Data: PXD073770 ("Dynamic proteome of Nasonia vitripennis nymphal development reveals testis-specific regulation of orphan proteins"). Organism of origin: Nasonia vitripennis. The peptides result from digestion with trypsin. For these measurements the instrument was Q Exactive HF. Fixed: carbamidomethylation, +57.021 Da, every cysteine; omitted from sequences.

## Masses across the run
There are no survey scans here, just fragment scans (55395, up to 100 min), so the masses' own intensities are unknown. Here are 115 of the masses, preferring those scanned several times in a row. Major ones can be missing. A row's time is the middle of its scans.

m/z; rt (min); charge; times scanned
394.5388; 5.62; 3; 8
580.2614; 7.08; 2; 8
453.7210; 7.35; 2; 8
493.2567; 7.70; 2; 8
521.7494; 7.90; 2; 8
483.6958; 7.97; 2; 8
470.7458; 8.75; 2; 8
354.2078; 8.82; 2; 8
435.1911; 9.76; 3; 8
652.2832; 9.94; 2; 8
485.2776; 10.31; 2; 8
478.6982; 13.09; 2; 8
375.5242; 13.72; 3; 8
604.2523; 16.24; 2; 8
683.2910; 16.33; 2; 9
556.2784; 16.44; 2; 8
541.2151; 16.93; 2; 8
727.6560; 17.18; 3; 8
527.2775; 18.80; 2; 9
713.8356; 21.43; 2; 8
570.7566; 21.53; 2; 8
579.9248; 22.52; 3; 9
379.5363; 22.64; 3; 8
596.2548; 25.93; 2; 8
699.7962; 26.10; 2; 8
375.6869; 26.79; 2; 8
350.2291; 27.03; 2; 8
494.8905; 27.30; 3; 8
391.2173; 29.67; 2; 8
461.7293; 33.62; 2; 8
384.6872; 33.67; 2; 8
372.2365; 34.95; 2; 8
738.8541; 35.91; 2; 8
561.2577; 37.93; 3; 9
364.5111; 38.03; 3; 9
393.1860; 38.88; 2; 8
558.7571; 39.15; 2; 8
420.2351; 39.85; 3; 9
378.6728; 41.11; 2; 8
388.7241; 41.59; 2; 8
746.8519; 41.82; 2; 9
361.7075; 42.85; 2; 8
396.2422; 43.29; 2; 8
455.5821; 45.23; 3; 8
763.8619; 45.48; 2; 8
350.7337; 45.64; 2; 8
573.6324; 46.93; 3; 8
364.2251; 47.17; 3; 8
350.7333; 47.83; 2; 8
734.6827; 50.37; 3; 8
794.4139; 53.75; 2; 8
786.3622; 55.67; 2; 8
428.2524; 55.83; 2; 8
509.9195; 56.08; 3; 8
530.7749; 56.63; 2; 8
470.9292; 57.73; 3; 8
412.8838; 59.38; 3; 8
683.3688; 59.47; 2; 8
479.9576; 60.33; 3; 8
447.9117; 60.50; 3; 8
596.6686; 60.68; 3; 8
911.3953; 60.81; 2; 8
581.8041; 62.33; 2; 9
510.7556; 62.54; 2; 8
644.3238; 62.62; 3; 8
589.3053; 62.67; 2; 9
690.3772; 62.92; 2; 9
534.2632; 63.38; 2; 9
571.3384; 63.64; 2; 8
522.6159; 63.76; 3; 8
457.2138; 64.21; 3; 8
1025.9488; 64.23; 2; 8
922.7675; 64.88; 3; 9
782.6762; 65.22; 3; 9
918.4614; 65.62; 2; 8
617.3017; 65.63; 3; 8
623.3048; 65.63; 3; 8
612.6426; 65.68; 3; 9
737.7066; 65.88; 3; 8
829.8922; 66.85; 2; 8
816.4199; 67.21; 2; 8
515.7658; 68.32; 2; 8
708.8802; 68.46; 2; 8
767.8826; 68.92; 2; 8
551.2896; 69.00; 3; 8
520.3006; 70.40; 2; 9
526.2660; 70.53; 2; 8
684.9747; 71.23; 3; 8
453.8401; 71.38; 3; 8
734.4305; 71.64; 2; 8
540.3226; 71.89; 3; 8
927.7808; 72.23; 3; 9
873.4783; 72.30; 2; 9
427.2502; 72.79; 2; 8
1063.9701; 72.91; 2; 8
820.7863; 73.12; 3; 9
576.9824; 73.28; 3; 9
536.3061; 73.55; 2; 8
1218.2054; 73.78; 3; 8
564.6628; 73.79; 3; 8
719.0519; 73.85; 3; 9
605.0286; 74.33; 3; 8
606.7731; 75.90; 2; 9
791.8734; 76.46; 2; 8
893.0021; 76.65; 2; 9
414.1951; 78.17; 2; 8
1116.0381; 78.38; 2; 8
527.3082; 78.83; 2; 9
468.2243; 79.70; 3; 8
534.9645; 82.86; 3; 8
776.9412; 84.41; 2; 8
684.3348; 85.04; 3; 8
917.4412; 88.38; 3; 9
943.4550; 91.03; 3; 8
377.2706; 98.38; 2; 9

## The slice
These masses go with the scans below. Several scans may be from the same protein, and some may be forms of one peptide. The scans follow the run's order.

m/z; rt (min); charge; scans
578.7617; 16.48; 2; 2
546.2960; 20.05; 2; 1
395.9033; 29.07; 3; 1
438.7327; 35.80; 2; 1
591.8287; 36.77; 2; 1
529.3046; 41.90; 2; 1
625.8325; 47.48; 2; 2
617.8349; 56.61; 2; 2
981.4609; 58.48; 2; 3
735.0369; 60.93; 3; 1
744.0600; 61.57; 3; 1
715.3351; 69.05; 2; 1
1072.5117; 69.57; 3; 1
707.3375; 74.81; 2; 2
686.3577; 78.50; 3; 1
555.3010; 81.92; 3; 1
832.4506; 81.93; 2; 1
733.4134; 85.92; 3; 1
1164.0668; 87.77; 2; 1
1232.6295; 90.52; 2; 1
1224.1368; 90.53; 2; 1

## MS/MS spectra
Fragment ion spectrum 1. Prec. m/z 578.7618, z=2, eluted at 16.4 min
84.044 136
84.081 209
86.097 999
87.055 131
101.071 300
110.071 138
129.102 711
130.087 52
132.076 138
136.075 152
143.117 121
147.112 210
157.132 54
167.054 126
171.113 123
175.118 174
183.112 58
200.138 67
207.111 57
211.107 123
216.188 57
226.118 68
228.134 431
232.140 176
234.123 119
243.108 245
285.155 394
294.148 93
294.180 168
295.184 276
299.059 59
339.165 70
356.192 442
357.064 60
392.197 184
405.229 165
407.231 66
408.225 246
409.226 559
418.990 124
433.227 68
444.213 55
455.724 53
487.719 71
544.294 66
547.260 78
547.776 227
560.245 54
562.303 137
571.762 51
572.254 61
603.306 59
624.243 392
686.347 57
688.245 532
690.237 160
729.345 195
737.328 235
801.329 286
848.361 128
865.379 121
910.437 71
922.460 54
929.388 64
Matched peaks: 147.11 -> y1+ | 294.15 -> y2+ | 688.25 -> y5+ | 801.33 -> y6+ | 929.39 -> y7+ | 228.13 -> b2+ | 356.19 -> b3+ | 129.10 -> y1-H2O+ | 130.09 -> y1-NH3+ | 624.24 -> y5-CH4SO+ | 737.33 -> y6-CH4SO+ | 211.11 -> b2-NH3+ | 339.17 -> b3-NH3+ | 200.14 -> a2+ | 84.04 -> Q-NH3 immonium | 84.08 -> K-NH3 immonium | 86.10 -> L/I immonium | 87.06 -> N immonium | 101.07 -> Q immonium
Suggested sequence: INQISCM(ox)M(ox)K, almost certain, 99%

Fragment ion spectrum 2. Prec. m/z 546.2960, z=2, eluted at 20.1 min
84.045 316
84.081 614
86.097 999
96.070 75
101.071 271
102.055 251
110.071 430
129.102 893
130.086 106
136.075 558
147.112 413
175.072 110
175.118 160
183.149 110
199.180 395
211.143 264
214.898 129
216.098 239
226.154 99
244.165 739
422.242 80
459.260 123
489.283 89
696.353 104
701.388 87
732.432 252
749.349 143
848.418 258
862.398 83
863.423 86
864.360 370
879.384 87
Matched peaks: 147.11 -> y1+ | 244.17 -> y2+ | 732.43 -> y7+ | 459.26 -> y9++ | 175.07 -> b2+ | 749.35 -> b8+ | 848.42 -> b9+ | 129.10 -> y1-H2O+ | 130.09 -> y1-NH3+ | 226.15 -> y2-H2O+ | 422.24 -> y8-NH3++ | 84.05 -> Q-NH3 immonium | 84.08 -> K-NH3 immonium | 101.07 -> Q immonium
Suggested sequence: SSGQGGFKVPK, almost certain, 99%

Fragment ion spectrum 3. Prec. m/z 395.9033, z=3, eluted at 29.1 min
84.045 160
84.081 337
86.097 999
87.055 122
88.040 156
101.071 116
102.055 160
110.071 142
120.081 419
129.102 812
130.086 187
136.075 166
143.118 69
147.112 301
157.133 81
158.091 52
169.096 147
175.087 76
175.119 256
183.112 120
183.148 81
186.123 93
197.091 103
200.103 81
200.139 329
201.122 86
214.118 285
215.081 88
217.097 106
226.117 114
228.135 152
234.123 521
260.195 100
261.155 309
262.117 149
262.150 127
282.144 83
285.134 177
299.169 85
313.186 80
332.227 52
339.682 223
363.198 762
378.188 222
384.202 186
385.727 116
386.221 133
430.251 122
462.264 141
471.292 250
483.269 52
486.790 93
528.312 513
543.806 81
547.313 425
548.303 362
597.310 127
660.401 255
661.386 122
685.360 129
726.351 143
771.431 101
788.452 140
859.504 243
Matched peaks: 147.11 -> y1+ | 332.23 -> y3+ | 547.31 -> y5+ | 660.40 -> y6+ | 788.45 -> y7+ | 859.50 -> y8+ | 430.25 -> y8++ | 486.79 -> y9++ | 214.12 -> b2+ | 129.10 -> y1-H2O+ | 130.09 -> y1-NH3+ | 771.43 -> y7-NH3+ | 385.73 -> y7-H2O++ | 386.22 -> y7-NH3++ | 197.09 -> b2-NH3+ | 186.12 -> a2+ | 299.17 -> internal NLA | 313.19 -> internal LAQ | 84.05 -> Q-NH3 immonium | 84.08 -> K-NH3 immonium | 86.10 -> L/I immonium | 87.06 -> N immonium | 101.07 -> Q immonium
Suggested sequence: VNLAQLSQGKK, almost certain, 99%
Another precursor seems to contribute: FHVVNEVTSR (3+, m/z 396.54): 175.12 -> y1+ | 262.15 -> y2+ | 285.13 -> b2+ | 363.20 -> y3+ | 384.20 -> b3+ | 462.26 -> y4+ | 483.27 -> b4+ | 597.31 -> b5+ | 726.35 -> b6+

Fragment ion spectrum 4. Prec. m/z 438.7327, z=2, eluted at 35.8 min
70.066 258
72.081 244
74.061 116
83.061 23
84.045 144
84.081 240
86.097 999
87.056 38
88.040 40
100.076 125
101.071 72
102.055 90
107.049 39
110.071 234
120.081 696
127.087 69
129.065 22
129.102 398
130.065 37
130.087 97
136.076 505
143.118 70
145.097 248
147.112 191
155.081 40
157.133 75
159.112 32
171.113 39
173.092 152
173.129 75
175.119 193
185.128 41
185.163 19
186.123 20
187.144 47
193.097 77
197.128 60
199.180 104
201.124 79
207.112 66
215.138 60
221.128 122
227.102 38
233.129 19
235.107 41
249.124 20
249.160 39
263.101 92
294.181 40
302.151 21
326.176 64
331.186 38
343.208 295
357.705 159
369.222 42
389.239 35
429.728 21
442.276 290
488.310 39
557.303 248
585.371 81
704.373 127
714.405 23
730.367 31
Matched peaks: 175.12 -> y1+ | 343.21 -> y3+ | 442.28 -> y4+ | 557.30 -> y5+ | 704.37 -> y6+ | 173.09 -> b2+ | 155.08 -> b2-H2O+ | 302.15 -> b3-H2O+ | 145.10 -> a2+ | 429.73 -> p-H2O++ | 70.07 -> P immonium | 72.08 -> V immonium | 74.06 -> T immonium | 88.04 -> D immonium | 120.08 -> F immonium
Suggested sequence: ATFDVPAR, almost certain, 99%

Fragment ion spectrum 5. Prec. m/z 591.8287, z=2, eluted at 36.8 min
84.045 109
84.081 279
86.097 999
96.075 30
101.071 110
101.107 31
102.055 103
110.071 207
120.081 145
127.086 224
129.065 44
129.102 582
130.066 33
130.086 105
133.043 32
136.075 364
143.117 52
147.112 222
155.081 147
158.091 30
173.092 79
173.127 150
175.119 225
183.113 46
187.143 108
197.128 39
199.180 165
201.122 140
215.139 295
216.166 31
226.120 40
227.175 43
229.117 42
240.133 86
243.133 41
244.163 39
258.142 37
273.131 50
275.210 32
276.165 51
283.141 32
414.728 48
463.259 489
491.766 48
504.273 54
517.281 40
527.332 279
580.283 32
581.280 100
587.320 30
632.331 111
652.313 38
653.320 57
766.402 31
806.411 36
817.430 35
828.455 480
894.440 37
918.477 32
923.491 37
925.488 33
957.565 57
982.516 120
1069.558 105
Matched peaks: 175.12 -> y1+ | 276.17 -> y2+ | 504.27 -> y4+ | 632.33 -> y5+ | 828.46 -> y7+ | 414.73 -> y7++ | 463.26 -> y8++ | 982.52 -> y9+ | 491.77 -> y9++ | 1069.56 -> y10+ | 201.12 -> b2+ | 258.14 -> b3+ | 158.09 -> y1-NH3+ | 183.11 -> b2-H2O+ | 240.13 -> b3-H2O+ | 173.13 -> a2+ | 127.09 -> internal GP-CO | 155.08 -> internal GP | 197.13 -> internal PV | 229.12 -> internal EV | 84.05 -> E-H2O immonium | 86.10 -> L/I immonium | 101.07 -> Q immonium | 102.06 -> E immonium
Suggested sequence: LSGPPVQEVTR, almost certain, 99%

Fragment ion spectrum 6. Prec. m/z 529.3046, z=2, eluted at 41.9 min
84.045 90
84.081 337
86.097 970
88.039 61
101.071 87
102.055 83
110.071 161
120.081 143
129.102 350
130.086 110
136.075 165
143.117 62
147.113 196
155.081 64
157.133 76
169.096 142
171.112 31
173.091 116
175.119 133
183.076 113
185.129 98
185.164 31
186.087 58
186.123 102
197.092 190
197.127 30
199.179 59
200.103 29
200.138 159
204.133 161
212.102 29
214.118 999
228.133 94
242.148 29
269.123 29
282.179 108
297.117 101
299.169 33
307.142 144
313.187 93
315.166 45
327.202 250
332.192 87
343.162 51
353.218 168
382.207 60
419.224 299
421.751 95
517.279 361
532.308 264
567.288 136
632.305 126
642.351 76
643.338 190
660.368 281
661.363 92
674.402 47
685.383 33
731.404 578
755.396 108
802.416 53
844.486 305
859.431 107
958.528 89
Relative to scan 3, this peptide measures about 128.09 Da lighter. Shared peaks include scan 3's b2+ and y1+. Shifted by that mass: that scan's y3+ to 204.13 (y2+ here), y5+ to 419.22 (y4+ here), y6+ to 532.31 (y5+ here), y7+ to 660.37 (y6+ here), y8+ to 731.40 (y7+ here).
Matched peaks: 147.11 -> y1+ | 204.13 -> y2+ | 332.19 -> y3+ | 419.22 -> y4+ | 532.31 -> y5+ | 660.37 -> y6+ | 731.40 -> y7+ | 844.49 -> y8+ | 958.53 -> y9+ | 214.12 -> b2+ | 327.20 -> b3+ | 129.10 -> y1-H2O+ | 130.09 -> y1-NH3+ | 315.17 -> y3-NH3+ | 642.35 -> y6-H2O+ | 643.34 -> y6-NH3+ | 197.09 -> b2-NH3+ | 186.12 -> a2+ | 157.13 -> internal LA-CO | 185.13 -> internal LA | 186.09 -> internal QG | 200.10 -> internal AQ | 200.14 -> internal NL-CO | 228.13 -> internal NL | 242.15 -> internal QL | 299.17 -> internal NLA | 313.19 -> internal LAQ | 84.05 -> Q-NH3 immonium | 84.08 -> K-NH3 immonium | 86.10 -> L/I immonium | 101.07 -> Q immonium
Suggested sequence: VNLAQLSQGK, almost certain, 99%

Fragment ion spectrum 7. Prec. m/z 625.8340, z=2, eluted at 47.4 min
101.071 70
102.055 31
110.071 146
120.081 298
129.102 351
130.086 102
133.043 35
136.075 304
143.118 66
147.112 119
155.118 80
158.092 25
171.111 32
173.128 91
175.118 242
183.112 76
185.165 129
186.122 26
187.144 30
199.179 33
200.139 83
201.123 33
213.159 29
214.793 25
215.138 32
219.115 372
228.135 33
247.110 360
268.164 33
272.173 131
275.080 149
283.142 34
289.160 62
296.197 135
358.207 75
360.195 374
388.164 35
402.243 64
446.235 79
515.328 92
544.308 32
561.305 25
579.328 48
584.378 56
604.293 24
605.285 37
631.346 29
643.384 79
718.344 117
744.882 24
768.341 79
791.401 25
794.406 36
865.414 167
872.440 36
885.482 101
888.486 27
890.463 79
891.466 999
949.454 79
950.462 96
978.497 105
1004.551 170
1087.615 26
Matched peaks: 175.12 -> y1+ | 631.35 -> y5+ | 794.41 -> y6+ | 891.47 -> y7+ | 446.24 -> y7++ | 1004.55 -> y8+ | 247.11 -> b2+ | 360.20 -> b3+ | 158.09 -> y1-NH3+ | 183.11 -> b2-CH4SO+ | 296.20 -> b3-CH4SO+ | 219.12 -> a2+ | 101.07 -> Q immonium | 136.08 -> Y immonium
Suggested sequence: M(ox)VLPYNTQIR, almost certain, 99%
Another precursor seems to contribute: LVQHTPDVVNQQLLNR (3+, m/z 625.35): 213.16 -> b2+ | 289.16 -> y2+ | 402.24 -> y3+ | 515.33 -> y4+ | 643.38 -> y5+ | 791.40 -> b7+ | 885.48 -> y7+

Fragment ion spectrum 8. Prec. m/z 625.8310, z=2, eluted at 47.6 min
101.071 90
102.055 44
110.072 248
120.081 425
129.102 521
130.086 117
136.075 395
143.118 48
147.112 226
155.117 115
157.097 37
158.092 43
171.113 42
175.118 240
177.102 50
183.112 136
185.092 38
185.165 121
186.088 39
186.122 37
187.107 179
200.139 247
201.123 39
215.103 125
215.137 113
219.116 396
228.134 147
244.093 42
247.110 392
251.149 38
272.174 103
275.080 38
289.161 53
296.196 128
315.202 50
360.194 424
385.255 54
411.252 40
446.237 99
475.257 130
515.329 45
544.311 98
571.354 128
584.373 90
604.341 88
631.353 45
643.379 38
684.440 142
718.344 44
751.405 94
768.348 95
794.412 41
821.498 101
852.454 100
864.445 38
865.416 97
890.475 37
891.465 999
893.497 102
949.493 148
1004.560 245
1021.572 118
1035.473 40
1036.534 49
The same precursor as scan 7 and at about the same time. Recurring here: scan 7's b2+, b3+, y1+, y5+, y6+, y7+ and y7++.
Matched peaks: 175.12 -> y1+ | 631.35 -> y5+ | 794.41 -> y6+ | 891.47 -> y7+ | 446.24 -> y7++ | 247.11 -> b2+ | 360.19 -> b3+ | 158.09 -> y1-NH3+ | 183.11 -> b2-CH4SO+ | 296.20 -> b3-CH4SO+ | 219.12 -> a2+ | 101.07 -> Q immonium | 136.08 -> Y immonium
Suggested sequence: M(ox)VLPYNTQIR, almost certain, 99%
Another precursor seems to contribute: NIEAHLSVPLR (2+, m/z 624.86): 228.13 -> b2+ | 385.26 -> y3+ | 571.35 -> y5+ | 684.44 -> y6+ | 821.50 -> y7+ | 1021.57 -> y9+

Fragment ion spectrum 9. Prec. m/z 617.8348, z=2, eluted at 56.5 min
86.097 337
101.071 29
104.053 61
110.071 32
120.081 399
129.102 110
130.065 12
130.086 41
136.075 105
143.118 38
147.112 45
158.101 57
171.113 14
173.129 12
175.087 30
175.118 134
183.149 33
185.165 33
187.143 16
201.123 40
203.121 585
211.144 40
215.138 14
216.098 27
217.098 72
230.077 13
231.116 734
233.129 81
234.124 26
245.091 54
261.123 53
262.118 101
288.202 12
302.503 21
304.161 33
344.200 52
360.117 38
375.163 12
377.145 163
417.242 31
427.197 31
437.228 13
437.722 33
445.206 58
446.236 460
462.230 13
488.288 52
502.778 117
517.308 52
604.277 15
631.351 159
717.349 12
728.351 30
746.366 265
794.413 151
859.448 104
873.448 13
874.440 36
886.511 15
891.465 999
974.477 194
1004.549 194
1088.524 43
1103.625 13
Compared with scan 8, the neutral mass is about 15.99 Da lighter. The peaks in common include scan 8's y1+, y5+, y6+, y7+ and y7++. Moved by the same mass: that scan's b2+ to 231.12, b3+ to 344.20.
Matched peaks: 175.12 -> y1+ | 288.20 -> y2+ | 517.31 -> y4+ | 631.35 -> y5+ | 794.41 -> y6+ | 891.47 -> y7+ | 446.24 -> y7++ | 1004.55 -> y8+ | 502.78 -> y8++ | 1103.63 -> y9+ | 231.12 -> b2+ | 344.20 -> b3+ | 873.45 -> y7-H2O+ | 874.44 -> y7-NH3+ | 437.23 -> y7-H2O++ | 437.72 -> y7-NH3++ | 203.12 -> a2+ | 183.15 -> internal LP-CO | 211.14 -> internal LP | 216.10 -> internal NT | 233.13 -> internal PY-CO | 261.12 -> internal PY | 375.16 -> internal PYN | 86.10 -> L/I immonium | 101.07 -> Q immonium | 104.05 -> M immonium | 136.08 -> Y immonium
Suggested sequence: MVLPYNTQIR, almost certain, 99%
Another precursor seems to contribute: FNDIEEAIER (2+, m/z 618.30): 262.12 -> b2+ | 304.16 -> y2+ | 377.15 -> b3+ | 417.24 -> y3+ | 746.37 -> y6+ | 859.45 -> y7+ | 974.48 -> y8+ | 1088.52 -> y9+

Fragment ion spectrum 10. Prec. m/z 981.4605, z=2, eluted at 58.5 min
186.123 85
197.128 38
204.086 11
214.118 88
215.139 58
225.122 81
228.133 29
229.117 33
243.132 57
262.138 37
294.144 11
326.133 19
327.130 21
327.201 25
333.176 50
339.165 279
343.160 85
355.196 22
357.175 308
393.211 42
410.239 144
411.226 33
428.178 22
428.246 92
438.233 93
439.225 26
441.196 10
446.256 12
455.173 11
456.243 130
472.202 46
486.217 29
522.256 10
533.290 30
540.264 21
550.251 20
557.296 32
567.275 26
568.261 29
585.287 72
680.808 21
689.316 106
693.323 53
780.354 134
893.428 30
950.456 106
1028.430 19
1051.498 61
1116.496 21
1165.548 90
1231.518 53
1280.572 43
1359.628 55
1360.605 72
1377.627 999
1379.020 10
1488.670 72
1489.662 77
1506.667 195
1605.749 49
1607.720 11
Matched peaks: 262.14 -> y2+ | 333.18 -> y3+ | 446.26 -> y4+ | 533.29 -> y5+ | 693.32 -> y6+ | 780.35 -> y7+ | 893.43 -> y8+ | 950.46 -> y9+ | 1051.50 -> y10+ | 1165.55 -> y11+ | 1280.57 -> y12+ | 1377.63 -> y13+ | 689.32 -> y13++ | 1506.67 -> y14+ | 1605.75 -> y15+ | 243.13 -> b2+ | 357.18 -> b3+ | 456.24 -> b4+ | 585.29 -> b5+ | 428.25 -> y4-H2O+ | 1360.61 -> y13-NH3+ | 680.81 -> y13-NH3++ | 1488.67 -> y14-H2O+ | 225.12 -> b2-H2O+ | 339.17 -> b3-H2O+ | 438.23 -> b4-H2O+ | 567.28 -> b5-H2O+ | 568.26 -> b5-NH3+ | 215.14 -> a2+ | 186.12 -> internal NV-CO | 214.12 -> internal NV | 228.13 -> internal LN | 229.12 -> internal VE | 327.13 -> internal PDN | 327.20 -> internal LNV | 343.16 -> internal NVE | 428.18 -> internal PDNT | 441.20 -> internal VEPD | 1489.66 -> y14-H2O+ isotope
Suggested sequence: ELNVEPDNTGLSCSLADK, almost certain, 99%

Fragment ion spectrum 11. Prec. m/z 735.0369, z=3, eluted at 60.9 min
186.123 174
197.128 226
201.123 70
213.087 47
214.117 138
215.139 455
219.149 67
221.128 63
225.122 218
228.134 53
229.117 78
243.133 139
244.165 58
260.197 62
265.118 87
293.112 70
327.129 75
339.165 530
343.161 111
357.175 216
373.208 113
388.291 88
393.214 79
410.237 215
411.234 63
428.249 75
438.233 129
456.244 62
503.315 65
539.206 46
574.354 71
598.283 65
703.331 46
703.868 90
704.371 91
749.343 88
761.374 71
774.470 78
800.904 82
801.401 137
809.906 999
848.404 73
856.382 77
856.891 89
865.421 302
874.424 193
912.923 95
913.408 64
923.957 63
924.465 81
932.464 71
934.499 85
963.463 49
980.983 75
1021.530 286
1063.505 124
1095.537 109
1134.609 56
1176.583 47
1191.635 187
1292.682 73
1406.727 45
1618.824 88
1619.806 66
Against scan 10, the neutral mass is about 241.18 Da heavier. The peaks in common include that scan's b2+, b3+ and b4+. Moved by the same mass: that scan's y2+ to 503.32 (y4+ here), y3+ to 574.35 (y5+ here), y5+ to 774.47 (y7+ here), y6+ to 934.50 (y8+ here), y7+ to 1021.53 (y9+ here).
Matched peaks: 260.20 -> y2+ | 388.29 -> y3+ | 503.32 -> y4+ | 574.35 -> y5+ | 774.47 -> y7+ | 934.50 -> y8+ | 1021.53 -> y9+ | 1134.61 -> y10+ | 1191.64 -> y11+ | 1292.68 -> y12+ | 1406.73 -> y13+ | 703.87 -> y13++ | 761.37 -> y14++ | 809.91 -> y15++ | 874.42 -> y16++ | 923.96 -> y17++ | 980.98 -> y18++ | 243.13 -> b2+ | 357.18 -> b3+ | 456.24 -> b4+ | 800.90 -> y15-H2O++ | 865.42 -> y16-H2O++ | 225.12 -> b2-H2O+ | 339.17 -> b3-H2O+ | 438.23 -> b4-H2O+ | 215.14 -> a2+ | 428.25 -> a4+ | 186.12 -> internal NV-CO | 201.12 -> internal LS | 213.09 -> internal PD | 214.12 -> internal NV | 228.13 -> internal LN | 229.12 -> internal VE | 327.13 -> internal PDN | 343.16 -> internal NVE | 598.28 -> internal PDNTGL | 704.37 -> y13++ isotope | 801.40 -> y15-H2O++ isotope | 924.47 -> y17++ isotope
Suggested sequence: ELNVEPDNTGLSCSLADKIK, almost certain, 99%

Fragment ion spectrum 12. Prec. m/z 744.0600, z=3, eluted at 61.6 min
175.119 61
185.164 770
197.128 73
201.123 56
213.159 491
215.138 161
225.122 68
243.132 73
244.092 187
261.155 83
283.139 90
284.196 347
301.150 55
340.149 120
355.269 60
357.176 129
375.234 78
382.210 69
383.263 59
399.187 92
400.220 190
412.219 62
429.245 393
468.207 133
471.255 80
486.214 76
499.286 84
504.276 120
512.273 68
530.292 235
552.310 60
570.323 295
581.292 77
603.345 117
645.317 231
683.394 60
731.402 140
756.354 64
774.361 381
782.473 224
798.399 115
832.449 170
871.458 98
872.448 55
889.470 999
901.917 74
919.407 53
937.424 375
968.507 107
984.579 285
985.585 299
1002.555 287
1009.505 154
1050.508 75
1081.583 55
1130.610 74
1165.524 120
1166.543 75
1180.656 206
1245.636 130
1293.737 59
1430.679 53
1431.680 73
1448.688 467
Matched peaks: 261.16 -> y2+ | 429.25 -> y4+ | 530.29 -> y5+ | 645.32 -> y6+ | 774.36 -> y7+ | 937.42 -> y8+ | 1050.51 -> y9+ | 1165.52 -> y10+ | 1448.69 -> y13+ | 1009.51 -> y19++ | 213.16 -> b2+ | 284.20 -> b3+ | 383.26 -> b4+ | 782.47 -> b8+ | 1180.66 -> b12+ | 1293.74 -> b13+ | 412.22 -> y4-NH3+ | 756.35 -> y7-H2O+ | 919.41 -> y8-H2O+ | 1430.68 -> y13-H2O+ | 185.16 -> a2+ | 355.27 -> a4+ | 197.13 -> internal VP | 283.14 -> internal PAN | 301.15 -> internal GDK | 399.19 -> internal PSVD | 400.22 -> internal VGDK | 512.27 -> internal PSVDL | 1431.68 -> y13-H2O+ isotope
Suggested sequence: VIAVGDKVPSVDLYEDTPANK, almost certain, 99%

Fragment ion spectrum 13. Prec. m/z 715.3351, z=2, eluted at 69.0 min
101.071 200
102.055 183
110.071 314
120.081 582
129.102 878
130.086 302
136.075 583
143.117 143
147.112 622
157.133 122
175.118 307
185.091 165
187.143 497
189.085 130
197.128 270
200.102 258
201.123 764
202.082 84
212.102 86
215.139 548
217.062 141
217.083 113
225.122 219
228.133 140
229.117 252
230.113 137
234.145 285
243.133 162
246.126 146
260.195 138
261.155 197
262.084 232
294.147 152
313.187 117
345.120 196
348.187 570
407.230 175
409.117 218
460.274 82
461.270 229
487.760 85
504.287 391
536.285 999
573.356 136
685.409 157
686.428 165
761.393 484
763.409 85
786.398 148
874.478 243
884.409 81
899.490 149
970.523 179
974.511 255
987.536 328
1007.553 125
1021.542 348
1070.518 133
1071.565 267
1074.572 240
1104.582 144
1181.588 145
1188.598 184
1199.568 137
Matched peaks: 147.11 -> y1+ | 234.15 -> y2+ | 348.19 -> y3+ | 461.27 -> y4+ | 761.39 -> y6+ | 874.48 -> y7+ | 1021.54 -> y8+ | 262.08 -> b2+ | 409.12 -> b3+ | 129.10 -> y1-H2O+ | 130.09 -> y1-NH3+ | 1104.58 -> y9-CH4SO+ | 345.12 -> b3-CH4SO+ | 120.08 -> F immonium
Suggested sequence: M(ox)NM(ox)FINWINSK, almost certain, 99%

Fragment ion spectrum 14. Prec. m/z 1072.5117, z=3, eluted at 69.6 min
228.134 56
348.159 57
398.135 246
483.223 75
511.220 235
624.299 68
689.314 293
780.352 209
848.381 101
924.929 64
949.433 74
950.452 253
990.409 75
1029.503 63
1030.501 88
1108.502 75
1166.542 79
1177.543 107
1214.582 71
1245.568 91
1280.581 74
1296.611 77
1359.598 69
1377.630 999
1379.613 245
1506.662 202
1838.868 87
Matched peaks: 780.35 -> y7+ | 950.45 -> y9+ | 1280.58 -> y12+ | 1377.63 -> y13+ | 689.31 -> y13++ | 1506.66 -> y14+ | 398.14 -> b3+ | 511.22 -> b4+ | 624.30 -> b5+ | 1359.60 -> y13-H2O+ | 483.22 -> a4+ | 228.13 -> internal LN | 348.16 -> internal SM(ox)I
Suggested sequence: YSM(ox)IIEDGTVKELNVEPDNTGLSCSLADK selected as M+1, highly likely, 85%; YSM(ox)IIEDGTVKELN(deam)VEPDNTGLSCSLADK, less likely, 5%
The extra dalton could be deamidation or an isotope peak.

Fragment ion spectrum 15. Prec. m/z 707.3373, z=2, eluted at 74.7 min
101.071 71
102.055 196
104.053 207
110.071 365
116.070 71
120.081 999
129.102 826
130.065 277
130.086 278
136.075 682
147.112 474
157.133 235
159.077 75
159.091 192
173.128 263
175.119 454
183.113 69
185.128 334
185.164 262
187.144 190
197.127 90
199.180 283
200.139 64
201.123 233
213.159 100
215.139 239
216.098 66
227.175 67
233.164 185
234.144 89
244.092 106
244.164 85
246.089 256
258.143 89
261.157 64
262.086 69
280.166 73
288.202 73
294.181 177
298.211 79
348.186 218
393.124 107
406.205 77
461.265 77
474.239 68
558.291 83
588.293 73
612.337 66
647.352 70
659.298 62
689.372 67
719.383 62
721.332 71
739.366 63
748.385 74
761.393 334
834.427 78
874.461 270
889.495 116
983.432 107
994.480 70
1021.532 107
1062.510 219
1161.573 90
Against scan 13, this peptide measures about 16.00 Da lighter. The peaks in common include scan 13's y1+, y2+, y3+, y4+, y6+, y7+ and y8+. Shifted by that mass: scan 13's b2+ to 246.09, b3+ to 393.12.
Matched peaks: 147.11 -> y1+ | 234.14 -> y2+ | 348.19 -> y3+ | 461.27 -> y4+ | 647.35 -> y5+ | 761.39 -> y6+ | 874.46 -> y7+ | 1021.53 -> y8+ | 246.09 -> b2+ | 393.12 -> b3+ | 129.10 -> y1-H2O+ | 130.09 -> y1-NH3+ | 104.05 -> M immonium | 120.08 -> F immonium | 159.09 -> W immonium
Suggested sequence: MNM(ox)FINWINSK, highly likely, 95%; M(ox)NMFINWINSK, less likely, 5%
The peaks do not settle the modification site.

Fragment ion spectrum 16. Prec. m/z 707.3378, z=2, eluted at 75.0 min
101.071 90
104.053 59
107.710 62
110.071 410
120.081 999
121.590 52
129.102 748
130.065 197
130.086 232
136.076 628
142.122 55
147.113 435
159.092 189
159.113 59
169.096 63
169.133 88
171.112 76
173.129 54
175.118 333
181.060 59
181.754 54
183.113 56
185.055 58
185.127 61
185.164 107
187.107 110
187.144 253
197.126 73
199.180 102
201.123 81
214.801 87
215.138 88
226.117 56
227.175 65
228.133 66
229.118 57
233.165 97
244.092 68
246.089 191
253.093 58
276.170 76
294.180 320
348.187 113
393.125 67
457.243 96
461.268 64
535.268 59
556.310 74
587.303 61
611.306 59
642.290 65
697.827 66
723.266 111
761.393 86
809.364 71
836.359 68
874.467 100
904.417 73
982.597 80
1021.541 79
The same precursor as scan 15 and at about the same time. The peaks in common include that scan's b2+, b3+, y1+, y3+, y4+, y6+, y7+ and y8+.
Matched peaks: 147.11 -> y1+ | 348.19 -> y3+ | 461.27 -> y4+ | 761.39 -> y6+ | 874.47 -> y7+ | 1021.54 -> y8+ | 246.09 -> b2+ | 393.13 -> b3+ | 129.10 -> y1-H2O+ | 130.09 -> y1-NH3+ | 104.05 -> M immonium | 120.08 -> F immonium | 159.09 -> W immonium
Suggested sequence: MNM(ox)FINWINSK, almost certain, 99%

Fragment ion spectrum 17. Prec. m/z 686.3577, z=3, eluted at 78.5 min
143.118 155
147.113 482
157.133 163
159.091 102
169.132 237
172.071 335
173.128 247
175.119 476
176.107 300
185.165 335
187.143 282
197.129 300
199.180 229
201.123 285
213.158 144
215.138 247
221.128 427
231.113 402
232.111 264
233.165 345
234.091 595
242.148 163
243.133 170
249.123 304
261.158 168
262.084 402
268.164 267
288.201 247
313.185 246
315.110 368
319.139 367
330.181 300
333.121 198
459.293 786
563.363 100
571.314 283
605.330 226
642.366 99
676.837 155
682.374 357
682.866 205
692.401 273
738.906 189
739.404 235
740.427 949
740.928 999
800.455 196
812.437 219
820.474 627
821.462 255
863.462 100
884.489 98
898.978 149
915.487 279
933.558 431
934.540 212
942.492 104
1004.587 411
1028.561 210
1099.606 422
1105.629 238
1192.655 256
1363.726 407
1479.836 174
Matched peaks: -
Suggested sequence: unknown

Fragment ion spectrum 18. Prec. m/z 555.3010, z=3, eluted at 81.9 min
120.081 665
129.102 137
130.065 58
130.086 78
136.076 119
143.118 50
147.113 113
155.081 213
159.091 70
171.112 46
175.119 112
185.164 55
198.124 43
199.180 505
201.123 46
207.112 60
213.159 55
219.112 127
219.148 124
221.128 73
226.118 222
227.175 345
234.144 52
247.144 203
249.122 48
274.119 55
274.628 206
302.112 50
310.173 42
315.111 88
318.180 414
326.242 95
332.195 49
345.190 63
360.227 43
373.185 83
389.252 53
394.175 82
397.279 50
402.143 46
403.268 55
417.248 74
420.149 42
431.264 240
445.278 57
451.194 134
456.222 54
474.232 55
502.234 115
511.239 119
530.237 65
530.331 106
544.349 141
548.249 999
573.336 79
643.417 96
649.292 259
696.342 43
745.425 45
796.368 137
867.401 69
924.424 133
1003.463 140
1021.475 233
Matched peaks: 147.11 -> y1+ | 234.14 -> y2+ | 394.18 -> y3+ | 451.19 -> y4+ | 548.25 -> y5+ | 274.63 -> y5++ | 649.29 -> y6+ | 796.37 -> y7+ | 867.40 -> y8+ | 924.42 -> y9+ | 1021.48 -> y10+ | 511.24 -> y10++ | 227.18 -> b2+ | 326.24 -> b3+ | 544.35 -> b5+ | 643.42 -> b6+ | 129.10 -> y1-H2O+ | 130.09 -> y1-NH3+ | 530.24 -> y5-H2O+ | 1003.46 -> y10-H2O+ | 502.23 -> y10-H2O++ | 199.18 -> a2+ | 143.12 -> internal AV-CO | 155.08 -> internal PG | 171.11 -> internal AV | 185.16 -> internal IV-CO | 213.16 -> internal IV | 219.11 -> internal FA | 219.15 -> internal VF-CO | 221.13 -> internal FT-CO | 226.12 -> internal PGA | 247.14 -> internal VF | 249.12 -> internal FT | 315.11 -> internal PGC | 318.18 -> internal VFA | 360.23 -> internal IVF | 373.19 -> internal PGAF | 402.14 -> internal PGCS | 417.25 -> internal VFAV | 431.26 -> internal IVFA | 474.23 -> internal PGAFT | 120.08 -> F immonium
Suggested sequence: IIVFAVPGAFTPGCSK, almost certain, 99%

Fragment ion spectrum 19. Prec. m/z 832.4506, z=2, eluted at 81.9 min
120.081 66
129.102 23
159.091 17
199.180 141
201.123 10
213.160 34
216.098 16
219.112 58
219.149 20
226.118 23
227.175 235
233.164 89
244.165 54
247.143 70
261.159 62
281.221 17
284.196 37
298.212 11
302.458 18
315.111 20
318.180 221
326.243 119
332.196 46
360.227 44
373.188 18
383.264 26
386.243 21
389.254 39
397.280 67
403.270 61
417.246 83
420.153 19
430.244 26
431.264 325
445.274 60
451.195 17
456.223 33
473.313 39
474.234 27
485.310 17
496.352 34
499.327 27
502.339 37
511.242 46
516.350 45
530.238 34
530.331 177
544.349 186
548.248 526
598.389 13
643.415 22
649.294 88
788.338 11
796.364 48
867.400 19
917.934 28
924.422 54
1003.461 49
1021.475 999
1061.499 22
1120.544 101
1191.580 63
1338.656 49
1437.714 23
The same neutral mass as scan 18, in a different charge state and at about the same time. Recurring here: scan 18's y4+, y5+, y6+, y7+, y8+, y9+, y10+ and y10++.
Matched peaks: 451.20 -> y4+ | 548.25 -> y5+ | 649.29 -> y6+ | 796.36 -> y7+ | 867.40 -> y8+ | 924.42 -> y9+ | 1021.48 -> y10+ | 511.24 -> y10++ | 1120.54 -> y11+ | 1191.58 -> y12+ | 1338.66 -> y13+ | 1437.71 -> y14+ | 227.18 -> b2+ | 326.24 -> b3+ | 473.31 -> b4+ | 544.35 -> b5+ | 643.42 -> b6+ | 129.10 -> y1-H2O+ | 530.24 -> y5-H2O+ | 1003.46 -> y10-H2O+ | 199.18 -> a2+ | 516.35 -> a5+ | 213.16 -> internal IV | 219.11 -> internal FA | 219.15 -> internal VF-CO | 226.12 -> internal PGA | 247.14 -> internal VF | 315.11 -> internal PGC | 318.18 -> internal VFA | 360.23 -> internal IVF | 373.19 -> internal PGAF | 417.25 -> internal VFAV | 431.26 -> internal IVFA | 474.23 -> internal PGAFT | 120.08 -> F immonium
Suggested sequence: IIVFAVPGAFTPGCSK, almost certain, 99%

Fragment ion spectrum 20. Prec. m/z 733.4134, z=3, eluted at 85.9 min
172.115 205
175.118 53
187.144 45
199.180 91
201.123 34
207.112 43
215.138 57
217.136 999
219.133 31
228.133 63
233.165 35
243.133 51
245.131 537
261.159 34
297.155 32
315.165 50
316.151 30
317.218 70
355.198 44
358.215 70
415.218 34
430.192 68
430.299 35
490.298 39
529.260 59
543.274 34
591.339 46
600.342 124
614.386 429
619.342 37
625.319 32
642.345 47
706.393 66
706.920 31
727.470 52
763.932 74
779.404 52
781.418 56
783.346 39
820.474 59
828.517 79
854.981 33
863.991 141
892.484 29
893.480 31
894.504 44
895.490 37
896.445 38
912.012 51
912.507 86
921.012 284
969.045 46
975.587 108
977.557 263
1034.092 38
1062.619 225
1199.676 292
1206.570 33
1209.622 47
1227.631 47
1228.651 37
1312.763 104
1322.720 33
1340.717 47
Matched peaks: 317.22 -> y3+ | 430.30 -> y4+ | 614.39 -> y6+ | 727.47 -> y7+ | 828.52 -> y8+ | 975.59 -> y9+ | 1062.62 -> y10+ | 1199.68 -> y11+ | 600.34 -> y11++ | 1312.76 -> y12+ | 763.93 -> y14++ | 820.47 -> y15++ | 863.99 -> y16++ | 921.01 -> y17++ | 977.56 -> y18++ | 1034.09 -> y19++ | 245.13 -> b2+ | 358.22 -> b3+ | 591.34 -> y11-H2O++ | 854.98 -> y16-H2O++ | 912.01 -> y17-H2O++ | 969.05 -> y18-NH3++ | 217.14 -> a2+ | 187.14 -> internal TI-CO | 201.12 -> internal SL | 215.14 -> internal TI | 228.13 -> internal IN | 297.16 -> internal INS-H2O | 315.17 -> internal INS | 316.15 -> internal SLD | 355.20 -> internal PSLG | 415.22 -> internal SLDV | 430.19 -> internal NSLD | 912.51 -> y17-H2O++ isotope
Suggested sequence: MLINSLDVIHSFTIPSLGIK, almost certain, 99%

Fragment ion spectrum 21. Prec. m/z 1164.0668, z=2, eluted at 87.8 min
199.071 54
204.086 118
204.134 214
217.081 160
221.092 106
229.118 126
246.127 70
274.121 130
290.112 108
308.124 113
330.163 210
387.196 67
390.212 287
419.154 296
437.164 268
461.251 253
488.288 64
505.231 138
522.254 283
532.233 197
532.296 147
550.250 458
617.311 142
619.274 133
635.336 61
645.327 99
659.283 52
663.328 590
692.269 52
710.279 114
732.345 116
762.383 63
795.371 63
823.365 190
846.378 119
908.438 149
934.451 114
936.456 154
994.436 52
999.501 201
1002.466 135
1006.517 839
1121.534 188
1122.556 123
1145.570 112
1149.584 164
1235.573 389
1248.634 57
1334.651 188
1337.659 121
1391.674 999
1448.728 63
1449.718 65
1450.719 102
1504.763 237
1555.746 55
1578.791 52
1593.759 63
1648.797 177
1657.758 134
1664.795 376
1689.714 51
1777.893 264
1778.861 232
Matched peaks: 204.13 -> y2+ | 390.21 -> y3+ | 461.25 -> y4+ | 1006.52 -> y9+ | 1121.53 -> y10+ | 1235.57 -> y11+ | 1334.65 -> y12+ | 1391.67 -> y13+ | 1504.76 -> y14+ | 1777.89 -> y16+ | 221.09 -> b2+ | 308.12 -> b3+ | 437.16 -> b4+ | 550.25 -> b5+ | 663.33 -> b6+ | 823.37 -> b7+ | 936.46 -> b8+ | 1664.80 -> b15+ | 290.11 -> b3-H2O+ | 419.15 -> b4-H2O+ | 532.23 -> b5-H2O+ | 645.33 -> b6-H2O+ | 522.25 -> a5+ | 635.34 -> a6+ | 795.37 -> a7+ | 199.07 -> internal SE-H2O | 217.08 -> internal SE | 246.13 -> internal IC-CO | 274.12 -> internal IC | 330.16 -> internal SEI | 617.31 -> internal PFVMAA
Suggested sequence: GYSEIICIGVNDPFVMAAWGK, almost certain, 99%

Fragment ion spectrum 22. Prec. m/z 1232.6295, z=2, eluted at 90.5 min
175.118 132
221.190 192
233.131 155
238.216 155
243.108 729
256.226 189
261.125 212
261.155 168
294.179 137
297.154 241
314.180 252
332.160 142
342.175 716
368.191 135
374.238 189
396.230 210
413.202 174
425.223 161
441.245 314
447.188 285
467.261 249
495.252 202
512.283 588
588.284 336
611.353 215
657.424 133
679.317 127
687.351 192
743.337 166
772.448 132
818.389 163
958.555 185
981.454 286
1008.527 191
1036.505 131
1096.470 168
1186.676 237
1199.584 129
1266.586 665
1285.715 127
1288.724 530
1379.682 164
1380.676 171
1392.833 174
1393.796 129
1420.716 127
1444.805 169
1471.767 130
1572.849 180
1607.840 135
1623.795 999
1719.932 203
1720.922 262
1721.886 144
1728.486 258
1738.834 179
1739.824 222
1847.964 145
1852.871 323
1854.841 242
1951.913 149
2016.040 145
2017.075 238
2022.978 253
Matched peaks: 261.16 -> y3+ | 374.24 -> y4+ | 657.42 -> y7+ | 772.45 -> y8+ | 958.56 -> y10+ | 1186.68 -> y12+ | 1285.72 -> y13+ | 1471.77 -> y15+ | 1572.85 -> y16+ | 1719.93 -> y17+ | 1847.96 -> y19+ | 2016.04 -> y21+ | 1008.53 -> y21++ | 261.13 -> b2+ | 332.16 -> b3+ | 447.19 -> b4+ | 743.34 -> b8+ | 233.13 -> a2+ | 1720.92 -> y17+ isotope
Suggested sequence: M(ox)LADPAGAFTDAVDLSVDLAVLGGK selected as M+2, almost certain, 99%

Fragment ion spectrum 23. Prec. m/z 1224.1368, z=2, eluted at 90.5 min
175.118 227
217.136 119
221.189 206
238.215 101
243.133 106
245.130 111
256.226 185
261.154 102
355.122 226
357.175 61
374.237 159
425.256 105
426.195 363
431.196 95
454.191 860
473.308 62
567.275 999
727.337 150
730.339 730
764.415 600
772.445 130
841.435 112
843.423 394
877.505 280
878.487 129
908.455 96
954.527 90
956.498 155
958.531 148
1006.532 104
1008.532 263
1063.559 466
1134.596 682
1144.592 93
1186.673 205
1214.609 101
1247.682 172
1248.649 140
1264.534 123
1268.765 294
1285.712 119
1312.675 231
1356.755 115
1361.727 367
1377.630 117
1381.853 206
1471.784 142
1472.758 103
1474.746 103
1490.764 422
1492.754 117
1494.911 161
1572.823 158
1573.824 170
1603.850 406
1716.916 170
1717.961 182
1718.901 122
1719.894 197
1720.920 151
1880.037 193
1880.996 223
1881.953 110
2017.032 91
Matched peaks: 261.15 -> y3+ | 374.24 -> y4+ | 473.31 -> y5+ | 772.45 -> y8+ | 958.53 -> y10+ | 1186.67 -> y12+ | 1285.71 -> y13+ | 1356.76 -> y14+ | 1471.78 -> y15+ | 1572.82 -> y16+ | 1719.89 -> y17+ | 1008.53 -> y21++ | 245.13 -> b2+ | 431.20 -> b4+ | 727.34 -> b8+ | 217.14 -> a2+ | 1214.61 -> p-H2O++ | 1573.82 -> y16+ isotope
Suggested sequence: MLADPAGAFTDAVDLSVDLAVLGGK selected as M+1, almost certain, 99%

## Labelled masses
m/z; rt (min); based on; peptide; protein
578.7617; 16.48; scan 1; INQISCM(ox)M(ox)K; cox2
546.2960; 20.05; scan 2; SSGQGGFKVPK; Uncharacterized protein (A0A7M6UH02)
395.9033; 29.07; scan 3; VNLAQLSQGKK; Peroxiredoxin-5 (A0A7M7H9Y3)
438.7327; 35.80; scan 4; ATFDVPAR; Uncharacterized protein (A0A7M6UH02)
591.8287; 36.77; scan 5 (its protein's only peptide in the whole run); LSGPPVQEVTR; Thioredoxin domain-containing protein (A0A7M7HAD9) (rests on one peptide)
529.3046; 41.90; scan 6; VNLAQLSQGK; Peroxiredoxin-5 (A0A7M7H9Y3)
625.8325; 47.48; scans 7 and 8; M(ox)VLPYNTQIR; cox2
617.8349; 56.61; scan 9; MVLPYNTQIR; cox2
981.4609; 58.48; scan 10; ELNVEPDNTGLSCSLADK; Peroxiredoxin-5 (A0A7M7H9Y3)
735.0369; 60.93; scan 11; ELNVEPDNTGLSCSLADKIK; Peroxiredoxin-5 (A0A7M7H9Y3)
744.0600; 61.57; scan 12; VIAVGDKVPSVDLYEDTPANK; Peroxiredoxin-5 (A0A7M7H9Y3)
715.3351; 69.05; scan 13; M(ox)NM(ox)FINWINSK; cox2
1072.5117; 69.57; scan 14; YSM(ox)IIEDGTVKELNVEPDNTGLSCSLADK selected as M+1; Peroxiredoxin-5 (A0A7M7H9Y3)
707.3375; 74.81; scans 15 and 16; MNM(ox)FINWINSK; cox2
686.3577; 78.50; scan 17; unknown; -
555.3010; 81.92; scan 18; IIVFAVPGAFTPGCSK; Peroxiredoxin-5 (A0A7M7H9Y3)
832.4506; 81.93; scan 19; IIVFAVPGAFTPGCSK; Peroxiredoxin-5 (A0A7M7H9Y3)
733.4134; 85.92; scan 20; MLINSLDVIHSFTIPSLGIK; cox2
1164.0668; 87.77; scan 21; GYSEIICIGVNDPFVMAAWGK; Peroxiredoxin-5 (A0A7M7H9Y3)
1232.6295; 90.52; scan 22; M(ox)LADPAGAFTDAVDLSVDLAVLGGK selected as M+2; Peroxiredoxin-5 (A0A7M7H9Y3)
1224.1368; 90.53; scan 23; MLADPAGAFTDAVDLSVDLAVLGGK selected as M+1; Peroxiredoxin-5 (A0A7M7H9Y3)

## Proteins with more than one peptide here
- Scans 1, 7, 8, 9, 13, 15, 16 and 20: 4 peptides of Cytochrome c oxidase subunit 2 (cox2, B5T2Z0). These scans cover residues 138-167, 175-183 and 212-222 of its 222 residues.
- Scans 2 and 4: 2 peptides of Uncharacterized protein (100463505, A0A7M6UH02). These scans cover residues 40-47 and 70-80 of its 196 residues.
- Scans 3, 6, 10, 11, 12, 14, 18, 19, 21, 22 and 23: 9 peptides of Peroxiredoxin-5 (100115662, A0A7M7H9Y3). These scans cover residues 89-136, 153-173, 183-207 and 212-242 of its 242 residues.